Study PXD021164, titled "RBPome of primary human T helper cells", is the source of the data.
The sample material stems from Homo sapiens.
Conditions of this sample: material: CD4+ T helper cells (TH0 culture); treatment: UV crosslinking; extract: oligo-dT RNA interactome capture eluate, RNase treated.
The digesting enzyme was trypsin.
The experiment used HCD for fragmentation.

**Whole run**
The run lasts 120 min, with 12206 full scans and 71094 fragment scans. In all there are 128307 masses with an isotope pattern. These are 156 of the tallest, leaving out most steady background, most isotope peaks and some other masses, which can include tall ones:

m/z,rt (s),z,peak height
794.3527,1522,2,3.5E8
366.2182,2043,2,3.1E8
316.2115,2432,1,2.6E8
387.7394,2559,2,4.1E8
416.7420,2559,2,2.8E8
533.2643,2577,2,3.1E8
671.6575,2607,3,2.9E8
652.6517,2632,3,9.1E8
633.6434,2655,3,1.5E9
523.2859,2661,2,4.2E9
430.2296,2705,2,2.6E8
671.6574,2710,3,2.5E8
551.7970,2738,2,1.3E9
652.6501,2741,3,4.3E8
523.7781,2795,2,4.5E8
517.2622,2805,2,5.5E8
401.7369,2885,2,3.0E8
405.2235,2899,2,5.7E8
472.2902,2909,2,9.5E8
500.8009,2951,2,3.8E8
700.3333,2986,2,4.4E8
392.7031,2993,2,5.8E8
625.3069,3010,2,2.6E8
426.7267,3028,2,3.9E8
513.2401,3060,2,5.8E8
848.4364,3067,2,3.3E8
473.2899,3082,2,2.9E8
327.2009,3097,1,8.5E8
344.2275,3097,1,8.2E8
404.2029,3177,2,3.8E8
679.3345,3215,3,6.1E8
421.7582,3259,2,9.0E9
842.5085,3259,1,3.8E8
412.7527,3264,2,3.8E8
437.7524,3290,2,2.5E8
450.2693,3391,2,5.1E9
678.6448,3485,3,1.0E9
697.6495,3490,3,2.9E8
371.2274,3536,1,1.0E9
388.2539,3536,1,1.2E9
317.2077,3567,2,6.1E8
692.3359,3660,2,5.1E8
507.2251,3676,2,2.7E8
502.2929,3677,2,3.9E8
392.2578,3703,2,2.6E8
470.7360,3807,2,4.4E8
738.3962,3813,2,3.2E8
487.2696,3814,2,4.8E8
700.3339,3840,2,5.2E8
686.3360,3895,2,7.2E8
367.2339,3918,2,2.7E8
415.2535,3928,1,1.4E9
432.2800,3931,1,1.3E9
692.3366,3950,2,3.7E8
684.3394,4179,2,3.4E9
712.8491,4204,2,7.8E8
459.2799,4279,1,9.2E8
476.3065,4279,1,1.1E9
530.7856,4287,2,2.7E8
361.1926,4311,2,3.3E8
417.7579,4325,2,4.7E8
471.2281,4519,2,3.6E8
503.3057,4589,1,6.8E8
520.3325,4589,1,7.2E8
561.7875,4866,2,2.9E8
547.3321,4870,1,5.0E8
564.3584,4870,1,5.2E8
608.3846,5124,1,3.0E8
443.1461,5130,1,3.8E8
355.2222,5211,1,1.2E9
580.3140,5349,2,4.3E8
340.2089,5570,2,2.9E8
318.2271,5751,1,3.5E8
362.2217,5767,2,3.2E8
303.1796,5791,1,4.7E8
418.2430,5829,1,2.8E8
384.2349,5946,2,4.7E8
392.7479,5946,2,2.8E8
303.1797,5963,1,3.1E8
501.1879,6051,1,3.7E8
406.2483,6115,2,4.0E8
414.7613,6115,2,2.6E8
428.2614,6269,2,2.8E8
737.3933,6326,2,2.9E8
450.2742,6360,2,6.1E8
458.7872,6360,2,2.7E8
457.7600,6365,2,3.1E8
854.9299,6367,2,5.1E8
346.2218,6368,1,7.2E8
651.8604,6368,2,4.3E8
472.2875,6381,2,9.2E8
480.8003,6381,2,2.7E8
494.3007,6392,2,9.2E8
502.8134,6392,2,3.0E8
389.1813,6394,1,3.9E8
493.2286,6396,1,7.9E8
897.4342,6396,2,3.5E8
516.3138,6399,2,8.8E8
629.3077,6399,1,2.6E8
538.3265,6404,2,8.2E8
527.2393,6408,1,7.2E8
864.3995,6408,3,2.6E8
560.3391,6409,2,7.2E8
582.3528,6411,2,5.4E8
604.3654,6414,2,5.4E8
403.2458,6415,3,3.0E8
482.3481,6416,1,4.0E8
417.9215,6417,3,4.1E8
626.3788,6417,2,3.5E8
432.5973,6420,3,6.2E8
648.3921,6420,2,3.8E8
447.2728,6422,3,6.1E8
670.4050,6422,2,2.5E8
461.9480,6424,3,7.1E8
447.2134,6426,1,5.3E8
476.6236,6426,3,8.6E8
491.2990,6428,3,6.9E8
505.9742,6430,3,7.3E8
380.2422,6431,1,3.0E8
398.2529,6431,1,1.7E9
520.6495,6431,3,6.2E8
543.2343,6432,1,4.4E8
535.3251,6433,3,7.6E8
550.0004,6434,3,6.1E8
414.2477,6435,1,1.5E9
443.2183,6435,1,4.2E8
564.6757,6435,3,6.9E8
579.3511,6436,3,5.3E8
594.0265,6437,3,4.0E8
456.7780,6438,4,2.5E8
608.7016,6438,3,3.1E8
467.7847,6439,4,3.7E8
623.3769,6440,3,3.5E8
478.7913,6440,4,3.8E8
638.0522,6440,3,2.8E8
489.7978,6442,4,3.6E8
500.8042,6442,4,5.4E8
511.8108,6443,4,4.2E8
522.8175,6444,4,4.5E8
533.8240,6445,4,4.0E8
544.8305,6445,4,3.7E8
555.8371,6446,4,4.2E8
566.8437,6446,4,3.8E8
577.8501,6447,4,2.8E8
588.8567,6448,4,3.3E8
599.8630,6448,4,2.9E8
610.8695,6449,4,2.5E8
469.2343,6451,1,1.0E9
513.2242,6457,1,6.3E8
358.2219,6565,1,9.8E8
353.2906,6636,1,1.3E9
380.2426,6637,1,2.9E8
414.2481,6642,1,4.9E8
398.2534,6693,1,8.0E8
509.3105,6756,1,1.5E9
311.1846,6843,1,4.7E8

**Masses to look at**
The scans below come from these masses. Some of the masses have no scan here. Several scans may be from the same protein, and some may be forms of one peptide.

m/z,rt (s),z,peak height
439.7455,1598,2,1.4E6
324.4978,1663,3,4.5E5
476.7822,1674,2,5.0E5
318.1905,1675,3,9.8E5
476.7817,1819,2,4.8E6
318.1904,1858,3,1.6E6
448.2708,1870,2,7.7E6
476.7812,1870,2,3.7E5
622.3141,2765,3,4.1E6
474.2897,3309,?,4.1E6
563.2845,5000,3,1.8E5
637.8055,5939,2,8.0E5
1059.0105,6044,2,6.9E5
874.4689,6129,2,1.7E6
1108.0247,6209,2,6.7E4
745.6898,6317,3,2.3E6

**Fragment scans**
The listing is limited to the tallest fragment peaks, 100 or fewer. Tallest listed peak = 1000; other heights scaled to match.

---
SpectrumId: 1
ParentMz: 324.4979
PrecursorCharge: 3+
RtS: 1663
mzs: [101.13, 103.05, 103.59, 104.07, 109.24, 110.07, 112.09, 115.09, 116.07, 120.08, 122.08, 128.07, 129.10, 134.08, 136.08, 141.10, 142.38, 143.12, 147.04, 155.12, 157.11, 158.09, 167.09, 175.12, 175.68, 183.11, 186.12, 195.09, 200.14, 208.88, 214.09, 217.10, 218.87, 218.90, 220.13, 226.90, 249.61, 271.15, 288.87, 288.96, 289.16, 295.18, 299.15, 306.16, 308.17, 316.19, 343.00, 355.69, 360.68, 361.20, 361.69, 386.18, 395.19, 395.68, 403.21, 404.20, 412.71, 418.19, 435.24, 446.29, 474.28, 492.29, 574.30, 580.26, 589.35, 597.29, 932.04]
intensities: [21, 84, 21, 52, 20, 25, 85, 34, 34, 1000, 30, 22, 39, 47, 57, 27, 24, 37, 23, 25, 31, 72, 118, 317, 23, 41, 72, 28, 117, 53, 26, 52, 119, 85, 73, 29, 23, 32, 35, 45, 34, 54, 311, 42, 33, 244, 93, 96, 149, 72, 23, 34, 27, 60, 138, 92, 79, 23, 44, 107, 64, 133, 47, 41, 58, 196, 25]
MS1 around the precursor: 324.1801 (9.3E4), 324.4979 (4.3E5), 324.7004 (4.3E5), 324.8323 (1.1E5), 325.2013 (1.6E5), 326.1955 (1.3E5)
Fragment matches: y1+ +R 175.12 | y2+ +N 289.16 | y3+ +N 403.21 | y4+ +H(cam) 597.29 | y4++ 299.15 | y5++ +I 355.69 | y6++ +N 412.71 | y1-H2O+ 157.11 | y1-NH3+ 158.09 | y2-H2O+ 271.15 | y3-NH3+ 386.18 | y4-NH3+ 580.26 | y6-NH3++ 404.20 | internal IH(cam) 308.17 | imm. H 110.07 | imm. R-NH3 112.09 | imm. F 120.08
ID: FNIH(cam)NNR
ID confidence: 0.90
Competing matches: none found

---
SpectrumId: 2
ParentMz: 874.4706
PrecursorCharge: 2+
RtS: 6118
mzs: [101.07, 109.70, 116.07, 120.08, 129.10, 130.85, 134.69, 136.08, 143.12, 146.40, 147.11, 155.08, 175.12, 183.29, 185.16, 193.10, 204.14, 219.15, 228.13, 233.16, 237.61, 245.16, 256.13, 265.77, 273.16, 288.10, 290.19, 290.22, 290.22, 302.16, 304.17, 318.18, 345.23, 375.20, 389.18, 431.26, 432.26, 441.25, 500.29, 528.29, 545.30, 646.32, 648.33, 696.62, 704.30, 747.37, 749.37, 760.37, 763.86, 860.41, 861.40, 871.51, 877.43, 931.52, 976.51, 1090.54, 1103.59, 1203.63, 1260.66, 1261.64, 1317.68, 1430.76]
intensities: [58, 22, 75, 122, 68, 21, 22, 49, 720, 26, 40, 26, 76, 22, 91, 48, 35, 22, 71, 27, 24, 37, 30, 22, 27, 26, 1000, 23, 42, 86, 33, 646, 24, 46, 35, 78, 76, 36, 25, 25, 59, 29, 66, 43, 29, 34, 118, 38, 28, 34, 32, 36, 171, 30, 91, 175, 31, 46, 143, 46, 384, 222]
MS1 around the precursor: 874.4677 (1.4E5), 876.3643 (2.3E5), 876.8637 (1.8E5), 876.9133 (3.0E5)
Fragment matches: y1+ +R 175.12 | y3+ +GL 345.23 | y4+ +S 432.26 | y6+ +SE 648.33 | y7+ +T 749.37 | y8+ +Q 877.43 | y9+ +V 976.51 | y10+ +N 1090.54 | y11+ +L 1203.63 | y12+ +G 1260.66 | y13+ +G 1317.68 | y14+ +I 1430.76 | b2+ +(cam)-LF 318.18 | b3+ +I 431.26 | b5+ +GG 545.30 | b8+ +LNV 871.51 | y8-NH3+ 860.41 | a1+ 143.12 | a2+ 290.19 | internal LN 228.13 | internal FIGG 375.20 | imm. Q 101.07 | imm. F 120.08
ID: (cam)-LFIGGLNVQTSESGLR
ID confidence: 0.65
Competing matches: none of these (0.35)

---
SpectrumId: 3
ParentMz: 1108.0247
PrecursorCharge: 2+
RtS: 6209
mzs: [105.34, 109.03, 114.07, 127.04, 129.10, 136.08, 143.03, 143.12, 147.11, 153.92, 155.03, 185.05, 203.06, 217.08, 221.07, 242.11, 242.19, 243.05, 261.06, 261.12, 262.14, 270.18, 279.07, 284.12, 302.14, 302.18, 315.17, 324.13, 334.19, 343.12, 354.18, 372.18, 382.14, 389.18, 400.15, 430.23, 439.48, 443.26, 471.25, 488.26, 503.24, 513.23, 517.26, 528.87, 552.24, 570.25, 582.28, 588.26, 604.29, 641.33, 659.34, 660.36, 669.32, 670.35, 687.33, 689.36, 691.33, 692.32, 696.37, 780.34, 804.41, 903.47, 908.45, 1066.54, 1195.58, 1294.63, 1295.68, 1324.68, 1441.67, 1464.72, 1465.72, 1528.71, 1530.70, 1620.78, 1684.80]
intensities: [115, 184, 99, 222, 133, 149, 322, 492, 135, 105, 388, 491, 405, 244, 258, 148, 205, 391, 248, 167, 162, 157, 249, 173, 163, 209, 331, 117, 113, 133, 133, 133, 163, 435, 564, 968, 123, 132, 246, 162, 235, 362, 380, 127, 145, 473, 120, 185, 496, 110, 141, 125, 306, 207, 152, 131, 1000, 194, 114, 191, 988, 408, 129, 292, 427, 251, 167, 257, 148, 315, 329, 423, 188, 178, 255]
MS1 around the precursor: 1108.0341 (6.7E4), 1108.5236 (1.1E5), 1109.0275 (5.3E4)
Fragment matches: y1+ +K 147.11 | y2+ +D 262.14 | y4+ +PA 430.23 | y5+ +S 517.26 | y6+ +S 604.29 | y7+ +S 691.33 | y8+ +L 804.41 | y9+ +V 903.47 | y10+ +Y 1066.54 | y11+ +E 1195.58 | y12+ +V 1294.63 | y13+ +M(ox) 1441.67 | y14+ +S 1528.71 | y16+ +GV 1684.80 | b2+ +SE 217.08 | b7+ 588.26 | b8+ +V 687.33 | y1-H2O+ 129.10 | y3-H2O+ 315.17 | y14-CH4SO+ 1464.72 | b4-H2O+ 343.12 | b5-H2O+ 400.15 | b6-H2O+ 513.23 | b7-H2O+ 570.25 | b8-H2O+ 669.32 | a8+ 659.34 | internal LGV 270.18 | internal PAD 284.12 | imm. Y 136.08 | y14-CH4SO+ isotope 1465.72
ID: SESGGLGVSM(ox)VEYVLSSSPADK
ID confidence: 0.99
Competing matches: none found

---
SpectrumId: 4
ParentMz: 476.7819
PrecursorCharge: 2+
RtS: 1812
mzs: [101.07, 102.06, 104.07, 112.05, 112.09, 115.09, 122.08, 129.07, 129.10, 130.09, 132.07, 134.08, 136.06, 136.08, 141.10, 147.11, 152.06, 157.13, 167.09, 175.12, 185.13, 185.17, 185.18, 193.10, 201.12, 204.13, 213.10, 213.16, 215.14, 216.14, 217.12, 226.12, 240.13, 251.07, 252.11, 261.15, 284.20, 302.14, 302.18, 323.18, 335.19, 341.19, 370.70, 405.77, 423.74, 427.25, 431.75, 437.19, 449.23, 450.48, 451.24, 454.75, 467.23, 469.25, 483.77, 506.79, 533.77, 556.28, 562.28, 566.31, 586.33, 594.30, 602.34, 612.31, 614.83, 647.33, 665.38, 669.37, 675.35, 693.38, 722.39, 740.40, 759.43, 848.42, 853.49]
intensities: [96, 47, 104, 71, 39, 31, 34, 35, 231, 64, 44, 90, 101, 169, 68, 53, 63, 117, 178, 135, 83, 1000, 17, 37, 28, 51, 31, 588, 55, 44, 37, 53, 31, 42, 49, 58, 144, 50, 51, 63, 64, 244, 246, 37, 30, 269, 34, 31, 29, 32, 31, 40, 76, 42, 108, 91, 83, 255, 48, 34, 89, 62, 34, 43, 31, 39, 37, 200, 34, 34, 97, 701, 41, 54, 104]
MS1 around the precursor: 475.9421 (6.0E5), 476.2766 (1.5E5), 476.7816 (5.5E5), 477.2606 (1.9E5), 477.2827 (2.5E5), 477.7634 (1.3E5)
Fragment matches: y1+ +K 147.11 | y2+ +H(cam) 341.19 | y3+ +Q 469.25 | y4+ +S 556.28 | y5+ +L 669.37 | y5++ 335.19 | y6+ +A 740.40 | y6++ 370.70 | y7+ +L 853.49 | y7++ 427.25 | b2+ +VL 213.16 | b3+ +A 284.20 | y1-H2O+ 129.10 | y1-NH3+ 130.09 | y2-H2O+ 323.18 | y6-H2O+ 722.39 | a2+ 185.17 | internal LA-CO 157.13 | internal LA 185.13 | internal LS 201.12 | imm. Q 101.07
ID: VLALSQH(cam)K
ID confidence: 0.75
Competing matches: none of these (0.25)

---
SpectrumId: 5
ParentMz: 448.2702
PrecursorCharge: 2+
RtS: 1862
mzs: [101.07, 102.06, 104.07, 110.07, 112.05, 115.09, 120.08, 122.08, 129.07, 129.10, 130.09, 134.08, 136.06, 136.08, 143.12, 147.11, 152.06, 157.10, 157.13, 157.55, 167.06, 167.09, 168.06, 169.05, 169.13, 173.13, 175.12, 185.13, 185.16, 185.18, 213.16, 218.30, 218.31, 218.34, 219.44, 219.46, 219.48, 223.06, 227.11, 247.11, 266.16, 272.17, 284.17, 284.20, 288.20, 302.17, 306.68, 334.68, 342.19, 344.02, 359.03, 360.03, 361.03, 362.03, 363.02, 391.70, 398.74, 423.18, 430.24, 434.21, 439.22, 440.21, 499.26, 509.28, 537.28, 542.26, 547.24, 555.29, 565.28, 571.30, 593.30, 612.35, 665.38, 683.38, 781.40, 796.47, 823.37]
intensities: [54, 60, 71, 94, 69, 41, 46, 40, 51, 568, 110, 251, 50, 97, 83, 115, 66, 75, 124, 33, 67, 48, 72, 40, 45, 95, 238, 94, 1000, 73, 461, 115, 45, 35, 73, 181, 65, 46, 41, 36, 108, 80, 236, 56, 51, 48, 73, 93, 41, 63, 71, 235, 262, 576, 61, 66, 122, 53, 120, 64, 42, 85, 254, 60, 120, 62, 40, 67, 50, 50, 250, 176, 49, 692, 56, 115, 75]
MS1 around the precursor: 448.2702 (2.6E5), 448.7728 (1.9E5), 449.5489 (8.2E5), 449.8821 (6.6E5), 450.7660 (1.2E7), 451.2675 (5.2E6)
Fragment matches: y1+ +K 147.11 | y2+ +H 284.17 | y4+ +SQ 499.26 | y5+ +L 612.35 | y5++ 306.68 | y6+ +A 683.38 | y6++ 342.19 | y7+ +L 796.47 | y7++ 398.74 | b2+ +VL 213.16 | b3+ +A 284.20 | y1-H2O+ 129.10 | y1-NH3+ 130.09 | y2-H2O+ 266.16 | y6-H2O+ 665.38 | a2+ 185.16 | imm. Q 101.07 | imm. H 110.07
ID: VLALSQHK
ID confidence: 0.99
Competing matches: none found

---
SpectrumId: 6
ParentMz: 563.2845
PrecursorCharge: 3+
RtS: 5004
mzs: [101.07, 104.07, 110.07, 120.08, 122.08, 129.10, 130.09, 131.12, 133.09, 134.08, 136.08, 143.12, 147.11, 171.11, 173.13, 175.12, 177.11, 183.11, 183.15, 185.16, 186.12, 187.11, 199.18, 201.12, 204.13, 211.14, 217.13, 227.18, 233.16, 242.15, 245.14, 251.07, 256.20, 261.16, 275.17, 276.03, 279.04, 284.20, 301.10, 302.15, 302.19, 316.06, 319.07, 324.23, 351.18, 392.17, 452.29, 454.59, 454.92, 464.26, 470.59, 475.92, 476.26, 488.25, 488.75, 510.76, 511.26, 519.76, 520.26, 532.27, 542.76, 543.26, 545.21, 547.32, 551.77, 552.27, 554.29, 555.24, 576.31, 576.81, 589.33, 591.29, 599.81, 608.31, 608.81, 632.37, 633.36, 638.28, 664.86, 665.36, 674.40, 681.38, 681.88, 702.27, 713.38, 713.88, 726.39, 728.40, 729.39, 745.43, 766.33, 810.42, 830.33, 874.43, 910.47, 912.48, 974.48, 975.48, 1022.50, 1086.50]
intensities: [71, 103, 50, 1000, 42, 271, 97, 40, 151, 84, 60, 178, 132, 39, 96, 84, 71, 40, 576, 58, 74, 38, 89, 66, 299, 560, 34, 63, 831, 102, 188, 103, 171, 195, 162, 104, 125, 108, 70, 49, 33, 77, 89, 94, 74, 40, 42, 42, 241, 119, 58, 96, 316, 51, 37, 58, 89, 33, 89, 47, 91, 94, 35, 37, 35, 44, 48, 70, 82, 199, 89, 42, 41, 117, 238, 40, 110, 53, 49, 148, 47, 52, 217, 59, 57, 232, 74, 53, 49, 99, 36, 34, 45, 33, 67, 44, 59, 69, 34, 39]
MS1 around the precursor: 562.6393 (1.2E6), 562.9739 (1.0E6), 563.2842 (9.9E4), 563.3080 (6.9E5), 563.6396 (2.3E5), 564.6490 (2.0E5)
Fragment matches: y1+ +R 175.12 | y3+ +GC(cam) 392.17 | y4+ +Y 555.24 | y5+ +M(ox) 702.27 | y6+ +Q 830.33 | b3+ +(cam)-GHV 351.18 | b4+ +L 464.26 | b6+ +PL 674.40 | b7+ +A 745.43 | y5-CH4SO+ 638.28 | y6-CH4SO+ 766.33 | imm. Q 101.07 | imm. H 110.07 | imm. Y 136.08
ID: (cam)-GHVLPLALQM(ox)YGC(cam)R
ID confidence: 0.30
Competing matches: GH(cam)VLPLALQM(ox)YGC(cam)R (0.05); none of these (0.65)
Positional isomers that this scan does not fully resolve.

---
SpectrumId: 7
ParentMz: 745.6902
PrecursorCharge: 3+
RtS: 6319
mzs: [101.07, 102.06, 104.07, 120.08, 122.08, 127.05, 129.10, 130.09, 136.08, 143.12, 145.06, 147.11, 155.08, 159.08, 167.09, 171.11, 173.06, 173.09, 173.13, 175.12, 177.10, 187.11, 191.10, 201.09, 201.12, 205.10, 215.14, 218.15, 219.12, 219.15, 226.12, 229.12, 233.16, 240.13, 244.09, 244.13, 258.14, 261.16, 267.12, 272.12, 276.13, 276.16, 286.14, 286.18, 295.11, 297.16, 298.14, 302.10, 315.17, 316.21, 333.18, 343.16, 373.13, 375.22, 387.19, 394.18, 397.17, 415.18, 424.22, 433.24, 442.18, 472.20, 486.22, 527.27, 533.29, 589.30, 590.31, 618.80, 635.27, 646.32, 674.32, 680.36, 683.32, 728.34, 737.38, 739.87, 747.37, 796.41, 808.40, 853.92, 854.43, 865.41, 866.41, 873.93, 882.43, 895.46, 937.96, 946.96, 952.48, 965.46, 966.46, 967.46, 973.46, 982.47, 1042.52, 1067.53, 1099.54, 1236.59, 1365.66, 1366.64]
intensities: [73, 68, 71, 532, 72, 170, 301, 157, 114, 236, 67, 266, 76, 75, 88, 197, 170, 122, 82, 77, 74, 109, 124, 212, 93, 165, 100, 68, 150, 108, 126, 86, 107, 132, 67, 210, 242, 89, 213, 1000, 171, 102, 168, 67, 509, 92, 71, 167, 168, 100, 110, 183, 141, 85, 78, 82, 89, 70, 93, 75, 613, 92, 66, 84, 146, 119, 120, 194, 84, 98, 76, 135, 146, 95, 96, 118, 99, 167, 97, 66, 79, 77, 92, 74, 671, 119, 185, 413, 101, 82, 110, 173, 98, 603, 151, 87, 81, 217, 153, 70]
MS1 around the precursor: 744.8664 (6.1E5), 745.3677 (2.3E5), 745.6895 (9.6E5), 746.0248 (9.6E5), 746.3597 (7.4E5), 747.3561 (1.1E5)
Fragment matches: y1+ +K 147.11 | y2+ +E 276.16 | y3+ +V 375.22 | y5+ +GT 533.29 | y6+ +F 680.36 | y8+ +SQ 895.46 | y9+ +F 1042.52 | y10+ +H(cam) 1236.59 | y10++ 618.80 | y11+ +E 1365.66 | y11++ 683.32 | y12++ +I 739.87 | y13++ +L 796.41 | y14++ +D 853.92 | y15++ +G 882.43 | y16++ +E 946.96 | y17++ +A 982.47 | b2+ +GD 173.06 | b3+ +V 272.12 | b4+ +A 343.16 | b5+ +E 472.20 | y1-H2O+ 129.10 | y1-NH3+ 130.09 | y2-H2O+ 258.14 | y11-H2O++ 674.32 | y15-NH3++ 873.93 | y16-H2O++ 937.96 | y17-H2O++ 973.46 | a2+ 145.06 | a3+ 244.13 | a4+ 315.17 | internal VA-CO 143.12 | internal GT 159.08 | internal VA 171.11 | internal AE-CO 173.09 | internal TV-CO 173.13 | internal FG-CO 177.10 | internal AE 201.09 | internal TV 201.12 | internal FG 205.10 | internal DL 229.12 | internal QF 276.13 | internal DVA 286.14 | internal EGD 302.10 | internal AEGD 373.13 | internal GTVE 387.19 | internal DVAE 415.18 | imm. Q 101.07 | imm. E 102.06 | imm. F 120.08 | y14++ isotope 854.43
ID: GDVAEGDLIEH(cam)FSQFGTVEK
ID confidence: 0.65
Competing matches: GDVAEGDLIEHFSQFGTVE(cam)K (0.05); none of these (0.30)
Positional isomers that this scan does not fully resolve.

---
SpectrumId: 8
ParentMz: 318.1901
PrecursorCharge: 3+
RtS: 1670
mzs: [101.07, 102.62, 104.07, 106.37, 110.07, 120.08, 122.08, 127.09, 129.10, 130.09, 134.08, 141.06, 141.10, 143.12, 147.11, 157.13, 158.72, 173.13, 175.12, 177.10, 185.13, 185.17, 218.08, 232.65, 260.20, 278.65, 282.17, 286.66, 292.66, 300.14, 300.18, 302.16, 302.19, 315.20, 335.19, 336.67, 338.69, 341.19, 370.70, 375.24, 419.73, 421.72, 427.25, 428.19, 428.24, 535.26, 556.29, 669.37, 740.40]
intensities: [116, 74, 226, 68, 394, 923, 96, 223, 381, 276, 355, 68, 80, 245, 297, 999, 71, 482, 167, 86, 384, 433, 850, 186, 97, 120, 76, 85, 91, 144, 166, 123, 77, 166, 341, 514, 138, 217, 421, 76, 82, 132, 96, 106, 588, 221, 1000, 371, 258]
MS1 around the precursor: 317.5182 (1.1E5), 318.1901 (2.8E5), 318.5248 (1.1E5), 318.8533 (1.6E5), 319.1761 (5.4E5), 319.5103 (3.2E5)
Against scan 5, this peptide measures about 57.02 Da heavier. Shared peaks include that scan's y1+. Moved by the same mass, divided by the ion's charge: scan 5's y2+ to 341.19, y4+ to 556.29, y5+ to 669.37, y5++ to 335.19, y6+ to 740.40.
Fragment matches: y1+ +K 147.11 | y2+ +H(cam) 341.19 | y4+ +SQ 556.29 | y4++ 278.65 | y5+ +L 669.37 | y5++ 335.19 | y6+ +A 740.40 | y6++ 370.70 | y7++ +L 427.25 | y1-H2O+ 129.10 | y1-NH3+ 130.09 | a2+ 185.17 | imm. Q 101.07 | imm. H 110.07
ID: VLALSQH(cam)K
ID confidence: 0.90
Competing matches: none found

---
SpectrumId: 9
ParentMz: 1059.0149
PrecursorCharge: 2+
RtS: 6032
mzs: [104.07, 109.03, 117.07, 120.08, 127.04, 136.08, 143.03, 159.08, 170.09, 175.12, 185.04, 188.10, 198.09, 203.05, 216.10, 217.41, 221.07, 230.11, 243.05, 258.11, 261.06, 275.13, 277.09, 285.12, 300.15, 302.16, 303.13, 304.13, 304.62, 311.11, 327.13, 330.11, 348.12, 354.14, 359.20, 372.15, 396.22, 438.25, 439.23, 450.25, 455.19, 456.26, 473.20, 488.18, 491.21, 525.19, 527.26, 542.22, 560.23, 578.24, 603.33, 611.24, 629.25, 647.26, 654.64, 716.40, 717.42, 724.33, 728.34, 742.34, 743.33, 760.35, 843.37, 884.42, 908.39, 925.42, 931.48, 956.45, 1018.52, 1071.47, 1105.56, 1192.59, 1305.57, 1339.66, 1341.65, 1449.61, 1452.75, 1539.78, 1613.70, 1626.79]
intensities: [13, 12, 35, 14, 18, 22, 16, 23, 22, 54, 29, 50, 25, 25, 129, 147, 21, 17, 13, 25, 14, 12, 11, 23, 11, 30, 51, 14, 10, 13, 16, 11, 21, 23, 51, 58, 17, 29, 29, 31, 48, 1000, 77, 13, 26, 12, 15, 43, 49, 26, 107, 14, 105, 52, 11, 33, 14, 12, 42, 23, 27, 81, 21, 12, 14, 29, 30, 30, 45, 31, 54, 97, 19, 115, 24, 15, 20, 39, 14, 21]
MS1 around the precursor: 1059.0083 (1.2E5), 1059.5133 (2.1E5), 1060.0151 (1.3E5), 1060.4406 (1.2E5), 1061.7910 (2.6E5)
Fragment matches: y1+ +R 175.12 | y3+ +PS 359.20 | y4+ +P 456.26 | y5+ +F 603.33 | y6+ +L 716.40 | y8+ +SQ 931.48 | y9+ +S 1018.52 | y10+ +S 1105.56 | y11+ +S 1192.59 | y12+ +F 1339.66 | y13+ +L 1452.75 | y14+ +S 1539.78 | y15+ +S 1626.79 | b2+ +(cam)-SA 216.10 | b3+ +S 303.13 | b5+ +ST 491.21 | b6+ +S 578.24 | b9+ +SLF 925.42 | y4-H2O+ 438.25 | y4-NH3+ 439.23 | b2-H2O+ 198.09 | b3-H2O+ 285.12 | b4-H2O+ 372.15 | b5-H2O+ 473.20 | b6-H2O+ 560.23 | b7-H2O+ 647.26 | b8-H2O+ 760.35 | a1+ 117.07 | a2+ 188.10 | a3+ 275.13 | internal AS 159.08 | imm. F 120.08
ID: (cam)-SASSTSSLFSSSSQLFPPSR
ID confidence: 0.70
Competing matches: none of these (0.30)

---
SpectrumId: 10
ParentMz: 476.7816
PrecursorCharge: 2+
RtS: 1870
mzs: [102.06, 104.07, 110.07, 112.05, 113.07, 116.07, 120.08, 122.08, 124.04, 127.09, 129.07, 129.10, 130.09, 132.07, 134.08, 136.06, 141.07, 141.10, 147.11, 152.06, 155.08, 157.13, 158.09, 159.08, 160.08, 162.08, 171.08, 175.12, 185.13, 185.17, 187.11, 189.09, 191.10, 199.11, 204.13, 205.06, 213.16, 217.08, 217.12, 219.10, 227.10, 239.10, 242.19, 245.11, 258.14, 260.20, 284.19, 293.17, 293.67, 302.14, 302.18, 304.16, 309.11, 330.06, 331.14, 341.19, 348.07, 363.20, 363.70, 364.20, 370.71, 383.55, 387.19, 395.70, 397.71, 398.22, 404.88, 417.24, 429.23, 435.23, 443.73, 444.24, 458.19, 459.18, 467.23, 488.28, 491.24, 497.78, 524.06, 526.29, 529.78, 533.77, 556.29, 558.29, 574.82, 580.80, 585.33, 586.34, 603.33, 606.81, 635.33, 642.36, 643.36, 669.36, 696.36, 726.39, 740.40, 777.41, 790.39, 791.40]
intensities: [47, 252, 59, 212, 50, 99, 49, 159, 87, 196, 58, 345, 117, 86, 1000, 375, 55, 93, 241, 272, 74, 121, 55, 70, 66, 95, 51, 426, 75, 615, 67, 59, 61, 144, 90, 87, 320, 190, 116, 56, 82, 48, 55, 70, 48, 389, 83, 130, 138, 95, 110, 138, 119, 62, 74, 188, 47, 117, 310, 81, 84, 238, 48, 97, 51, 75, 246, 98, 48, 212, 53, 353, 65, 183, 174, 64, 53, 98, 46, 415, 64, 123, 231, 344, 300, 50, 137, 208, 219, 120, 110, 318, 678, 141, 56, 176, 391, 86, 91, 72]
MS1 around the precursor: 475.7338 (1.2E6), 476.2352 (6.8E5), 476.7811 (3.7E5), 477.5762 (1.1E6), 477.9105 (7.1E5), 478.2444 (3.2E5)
The same neutral mass as scan 8, in a different charge state, but 3 min later. Shared peaks include scan 8's y1+, y2+, y4+, y5+, y6+ and y6++.
Fragment matches: y1+ +K 147.11 | y2+ +H(cam) 341.19 | y4+ +SQ 556.29 | y5+ +L 669.36 | y6+ +A 740.40 | y6++ 370.71 | b2+ +VL 213.16 | b3+ +A 284.19 | y1-H2O+ 129.10 | y1-NH3+ 130.09 | a2+ 185.17 | imm. H 110.07
ID: VLALSQH(cam)K
ID confidence: 0.55
Competing matches: none of these (0.45)

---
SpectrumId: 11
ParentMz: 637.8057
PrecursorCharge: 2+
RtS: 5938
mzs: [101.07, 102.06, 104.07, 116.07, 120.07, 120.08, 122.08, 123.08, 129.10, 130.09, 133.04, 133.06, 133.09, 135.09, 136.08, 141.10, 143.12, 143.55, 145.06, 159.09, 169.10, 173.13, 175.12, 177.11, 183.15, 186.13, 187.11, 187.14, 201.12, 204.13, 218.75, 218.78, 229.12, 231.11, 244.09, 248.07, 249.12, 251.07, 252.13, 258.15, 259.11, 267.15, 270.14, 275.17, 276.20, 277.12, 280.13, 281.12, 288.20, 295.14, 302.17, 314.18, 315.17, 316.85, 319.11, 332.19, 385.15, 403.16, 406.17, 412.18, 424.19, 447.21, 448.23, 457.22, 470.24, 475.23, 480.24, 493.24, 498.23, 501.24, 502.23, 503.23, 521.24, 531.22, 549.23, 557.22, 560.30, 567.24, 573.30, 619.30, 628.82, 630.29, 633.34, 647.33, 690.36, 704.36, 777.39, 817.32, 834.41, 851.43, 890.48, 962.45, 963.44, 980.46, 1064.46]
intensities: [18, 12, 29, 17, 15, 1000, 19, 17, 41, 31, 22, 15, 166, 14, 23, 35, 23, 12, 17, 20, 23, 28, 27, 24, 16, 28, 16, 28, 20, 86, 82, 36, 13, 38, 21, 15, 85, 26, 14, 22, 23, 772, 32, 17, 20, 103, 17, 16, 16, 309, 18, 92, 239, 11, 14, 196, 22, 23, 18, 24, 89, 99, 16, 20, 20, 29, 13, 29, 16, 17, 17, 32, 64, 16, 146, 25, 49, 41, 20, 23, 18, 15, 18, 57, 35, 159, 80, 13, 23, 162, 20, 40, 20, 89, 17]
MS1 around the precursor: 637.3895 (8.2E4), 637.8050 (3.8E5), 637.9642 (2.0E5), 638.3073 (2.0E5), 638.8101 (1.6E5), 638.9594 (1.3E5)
Fragment matches: y1+ +K(cam) 204.13 | y2+ +Q 332.19 | y3+ +D 447.21 | y4+ +L 560.30 | y5+ +S 647.33 | y6+ +G 704.36 | y7+ +F 851.43 | y8+ +E 980.46 | b2+ +FF 295.14 | b3+ +E 424.19 | y1-H2O+ 186.13 | y1-NH3+ 187.11 | y2-H2O+ 314.18 | y2-NH3+ 315.17 | y7-NH3+ 834.41 | y8-H2O+ 962.45 | y8-NH3+ 963.44 | b3-H2O+ 406.17 | a2+ 267.15 | internal GS 145.06 | internal SL-CO 173.13 | internal SL 201.12 | internal DQ 244.09 | internal FE-CO 249.12 | internal GSL 258.15 | internal FE-H2O 259.11 | internal FE 277.12 | imm. Q 101.07 | imm. E 102.06 | imm. F 120.08
ID: FFEFGSLDQK(cam)
ID confidence: 0.70
Competing matches: none of these (0.30)

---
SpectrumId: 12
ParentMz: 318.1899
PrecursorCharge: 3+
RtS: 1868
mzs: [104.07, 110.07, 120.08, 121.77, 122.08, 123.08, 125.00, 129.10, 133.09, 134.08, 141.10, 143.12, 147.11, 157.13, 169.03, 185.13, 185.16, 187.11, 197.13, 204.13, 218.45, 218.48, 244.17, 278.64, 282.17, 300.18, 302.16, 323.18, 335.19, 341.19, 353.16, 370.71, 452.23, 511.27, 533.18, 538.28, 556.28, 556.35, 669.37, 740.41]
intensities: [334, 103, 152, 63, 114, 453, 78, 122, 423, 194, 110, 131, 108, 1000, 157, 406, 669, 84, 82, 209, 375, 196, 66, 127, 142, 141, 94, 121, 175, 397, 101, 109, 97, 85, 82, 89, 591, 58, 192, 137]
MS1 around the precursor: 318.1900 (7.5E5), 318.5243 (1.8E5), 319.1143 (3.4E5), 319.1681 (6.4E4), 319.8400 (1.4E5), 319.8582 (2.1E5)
Same precursor as scan 8, but 3 min later. Shared peaks include scan 8's y1+, y2+, y4+, y4++, y5+, y5++, y6+ and y6++.
Fragment matches: y1+ +K 147.11 | y2+ +H(cam) 341.19 | y4+ +SQ 556.28 | y4++ 278.64 | y5+ +L 669.37 | y5++ 335.19 | y6+ +A 740.41 | y6++ 370.71 | y1-H2O+ 129.10 | y2-H2O+ 323.18 | y3-NH3+ 452.23 | y4-H2O+ 538.28 | a2+ 185.16 | imm. H 110.07
ID: VLALSQH(cam)K
ID confidence: 0.75
Competing matches: none of these (0.25)

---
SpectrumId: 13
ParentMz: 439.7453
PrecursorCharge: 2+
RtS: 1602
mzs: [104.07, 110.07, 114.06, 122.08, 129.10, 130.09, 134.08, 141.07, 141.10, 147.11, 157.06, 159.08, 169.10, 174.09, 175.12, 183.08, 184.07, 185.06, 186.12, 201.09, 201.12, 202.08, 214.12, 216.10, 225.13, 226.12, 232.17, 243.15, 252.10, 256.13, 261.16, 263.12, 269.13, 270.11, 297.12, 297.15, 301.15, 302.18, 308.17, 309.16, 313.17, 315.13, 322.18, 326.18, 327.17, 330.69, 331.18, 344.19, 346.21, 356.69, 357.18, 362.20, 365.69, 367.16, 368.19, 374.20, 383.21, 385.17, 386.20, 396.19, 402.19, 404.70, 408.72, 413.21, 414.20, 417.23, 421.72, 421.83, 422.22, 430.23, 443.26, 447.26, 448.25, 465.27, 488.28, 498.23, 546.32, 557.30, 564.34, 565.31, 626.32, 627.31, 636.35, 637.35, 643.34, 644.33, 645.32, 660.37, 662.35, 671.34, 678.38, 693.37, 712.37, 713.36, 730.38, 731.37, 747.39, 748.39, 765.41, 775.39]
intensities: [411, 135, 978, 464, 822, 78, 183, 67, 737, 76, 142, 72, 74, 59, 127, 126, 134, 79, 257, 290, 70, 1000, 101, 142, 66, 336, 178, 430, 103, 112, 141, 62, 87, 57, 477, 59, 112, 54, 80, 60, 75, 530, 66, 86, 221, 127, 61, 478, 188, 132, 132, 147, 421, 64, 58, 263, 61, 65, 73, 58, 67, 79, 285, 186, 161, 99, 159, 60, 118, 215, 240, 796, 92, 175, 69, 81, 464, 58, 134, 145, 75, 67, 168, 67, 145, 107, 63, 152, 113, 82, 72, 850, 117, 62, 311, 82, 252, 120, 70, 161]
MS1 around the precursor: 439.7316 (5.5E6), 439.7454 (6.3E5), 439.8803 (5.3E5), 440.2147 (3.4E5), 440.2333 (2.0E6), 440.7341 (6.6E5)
Fragment matches: y1+ +R 175.12 | y5+ 565.31 | y6+ +A 636.35 | y7+ +G 693.37 | b1+ +(cam)-K 186.12 | b2+ +G 243.15 | b6+ 557.30 | b2-H2O+ 225.13 | b2-NH3+ 226.12 | b3-NH3+ 297.15
ID: (cam)-KGAGSVFR
ID confidence: 0.20
Competing matches: K(cam)GAGSVFR (0.20); none of these (0.60)
Positional isomers that this scan does not fully resolve.

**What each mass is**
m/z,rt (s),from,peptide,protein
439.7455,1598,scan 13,(cam)-KGAGSVFR (only a guess),"RPL8, if the peptide is right"
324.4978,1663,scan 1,FNIH(cam)NNR,ZFR
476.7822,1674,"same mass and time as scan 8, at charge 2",VLALSQH(cam)K,PUM2
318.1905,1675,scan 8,VLALSQH(cam)K,PUM2
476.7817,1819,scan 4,VLALSQH(cam)K (uncertain),"PUM2, if the peptide is right"
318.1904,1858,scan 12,VLALSQH(cam)K (uncertain),"PUM2, if the peptide is right"
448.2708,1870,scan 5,VLALSQHK,PUM2
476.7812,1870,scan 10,VLALSQH(cam)K (uncertain),"PUM2, if the peptide is right"
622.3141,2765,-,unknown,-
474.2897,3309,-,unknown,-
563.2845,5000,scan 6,(cam)-GHVLPLALQM(ox)YGC(cam)R (only a guess),"PUM2, if the peptide is right"
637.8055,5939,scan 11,FFEFGSLDQK(cam) (uncertain),"PUM2, if the peptide is right"
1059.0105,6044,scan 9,(cam)-SASSTSSLFSSSSQLFPPSR (uncertain),"PUM2, if the peptide is right"
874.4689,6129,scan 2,(cam)-LFIGGLNVQTSESGLR (uncertain),"HNRNPA0, if the peptide is right"
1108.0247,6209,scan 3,SESGGLGVSM(ox)VEYVLSSSPADK,PUM2
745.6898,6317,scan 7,GDVAEGDLIEH(cam)FSQFGTVEK (uncertain),"HNRNPA0, if the peptide is right"

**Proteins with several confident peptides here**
- Scans 3, 5 and 8: 2 peptides of Pumilio homolog 2 (PUM2, Q8TB72). These scans cover residues 85-106 and 949-956 of its 1066 residues. Scans 4, 6, 9, 10, 11 and 12 may belong here too.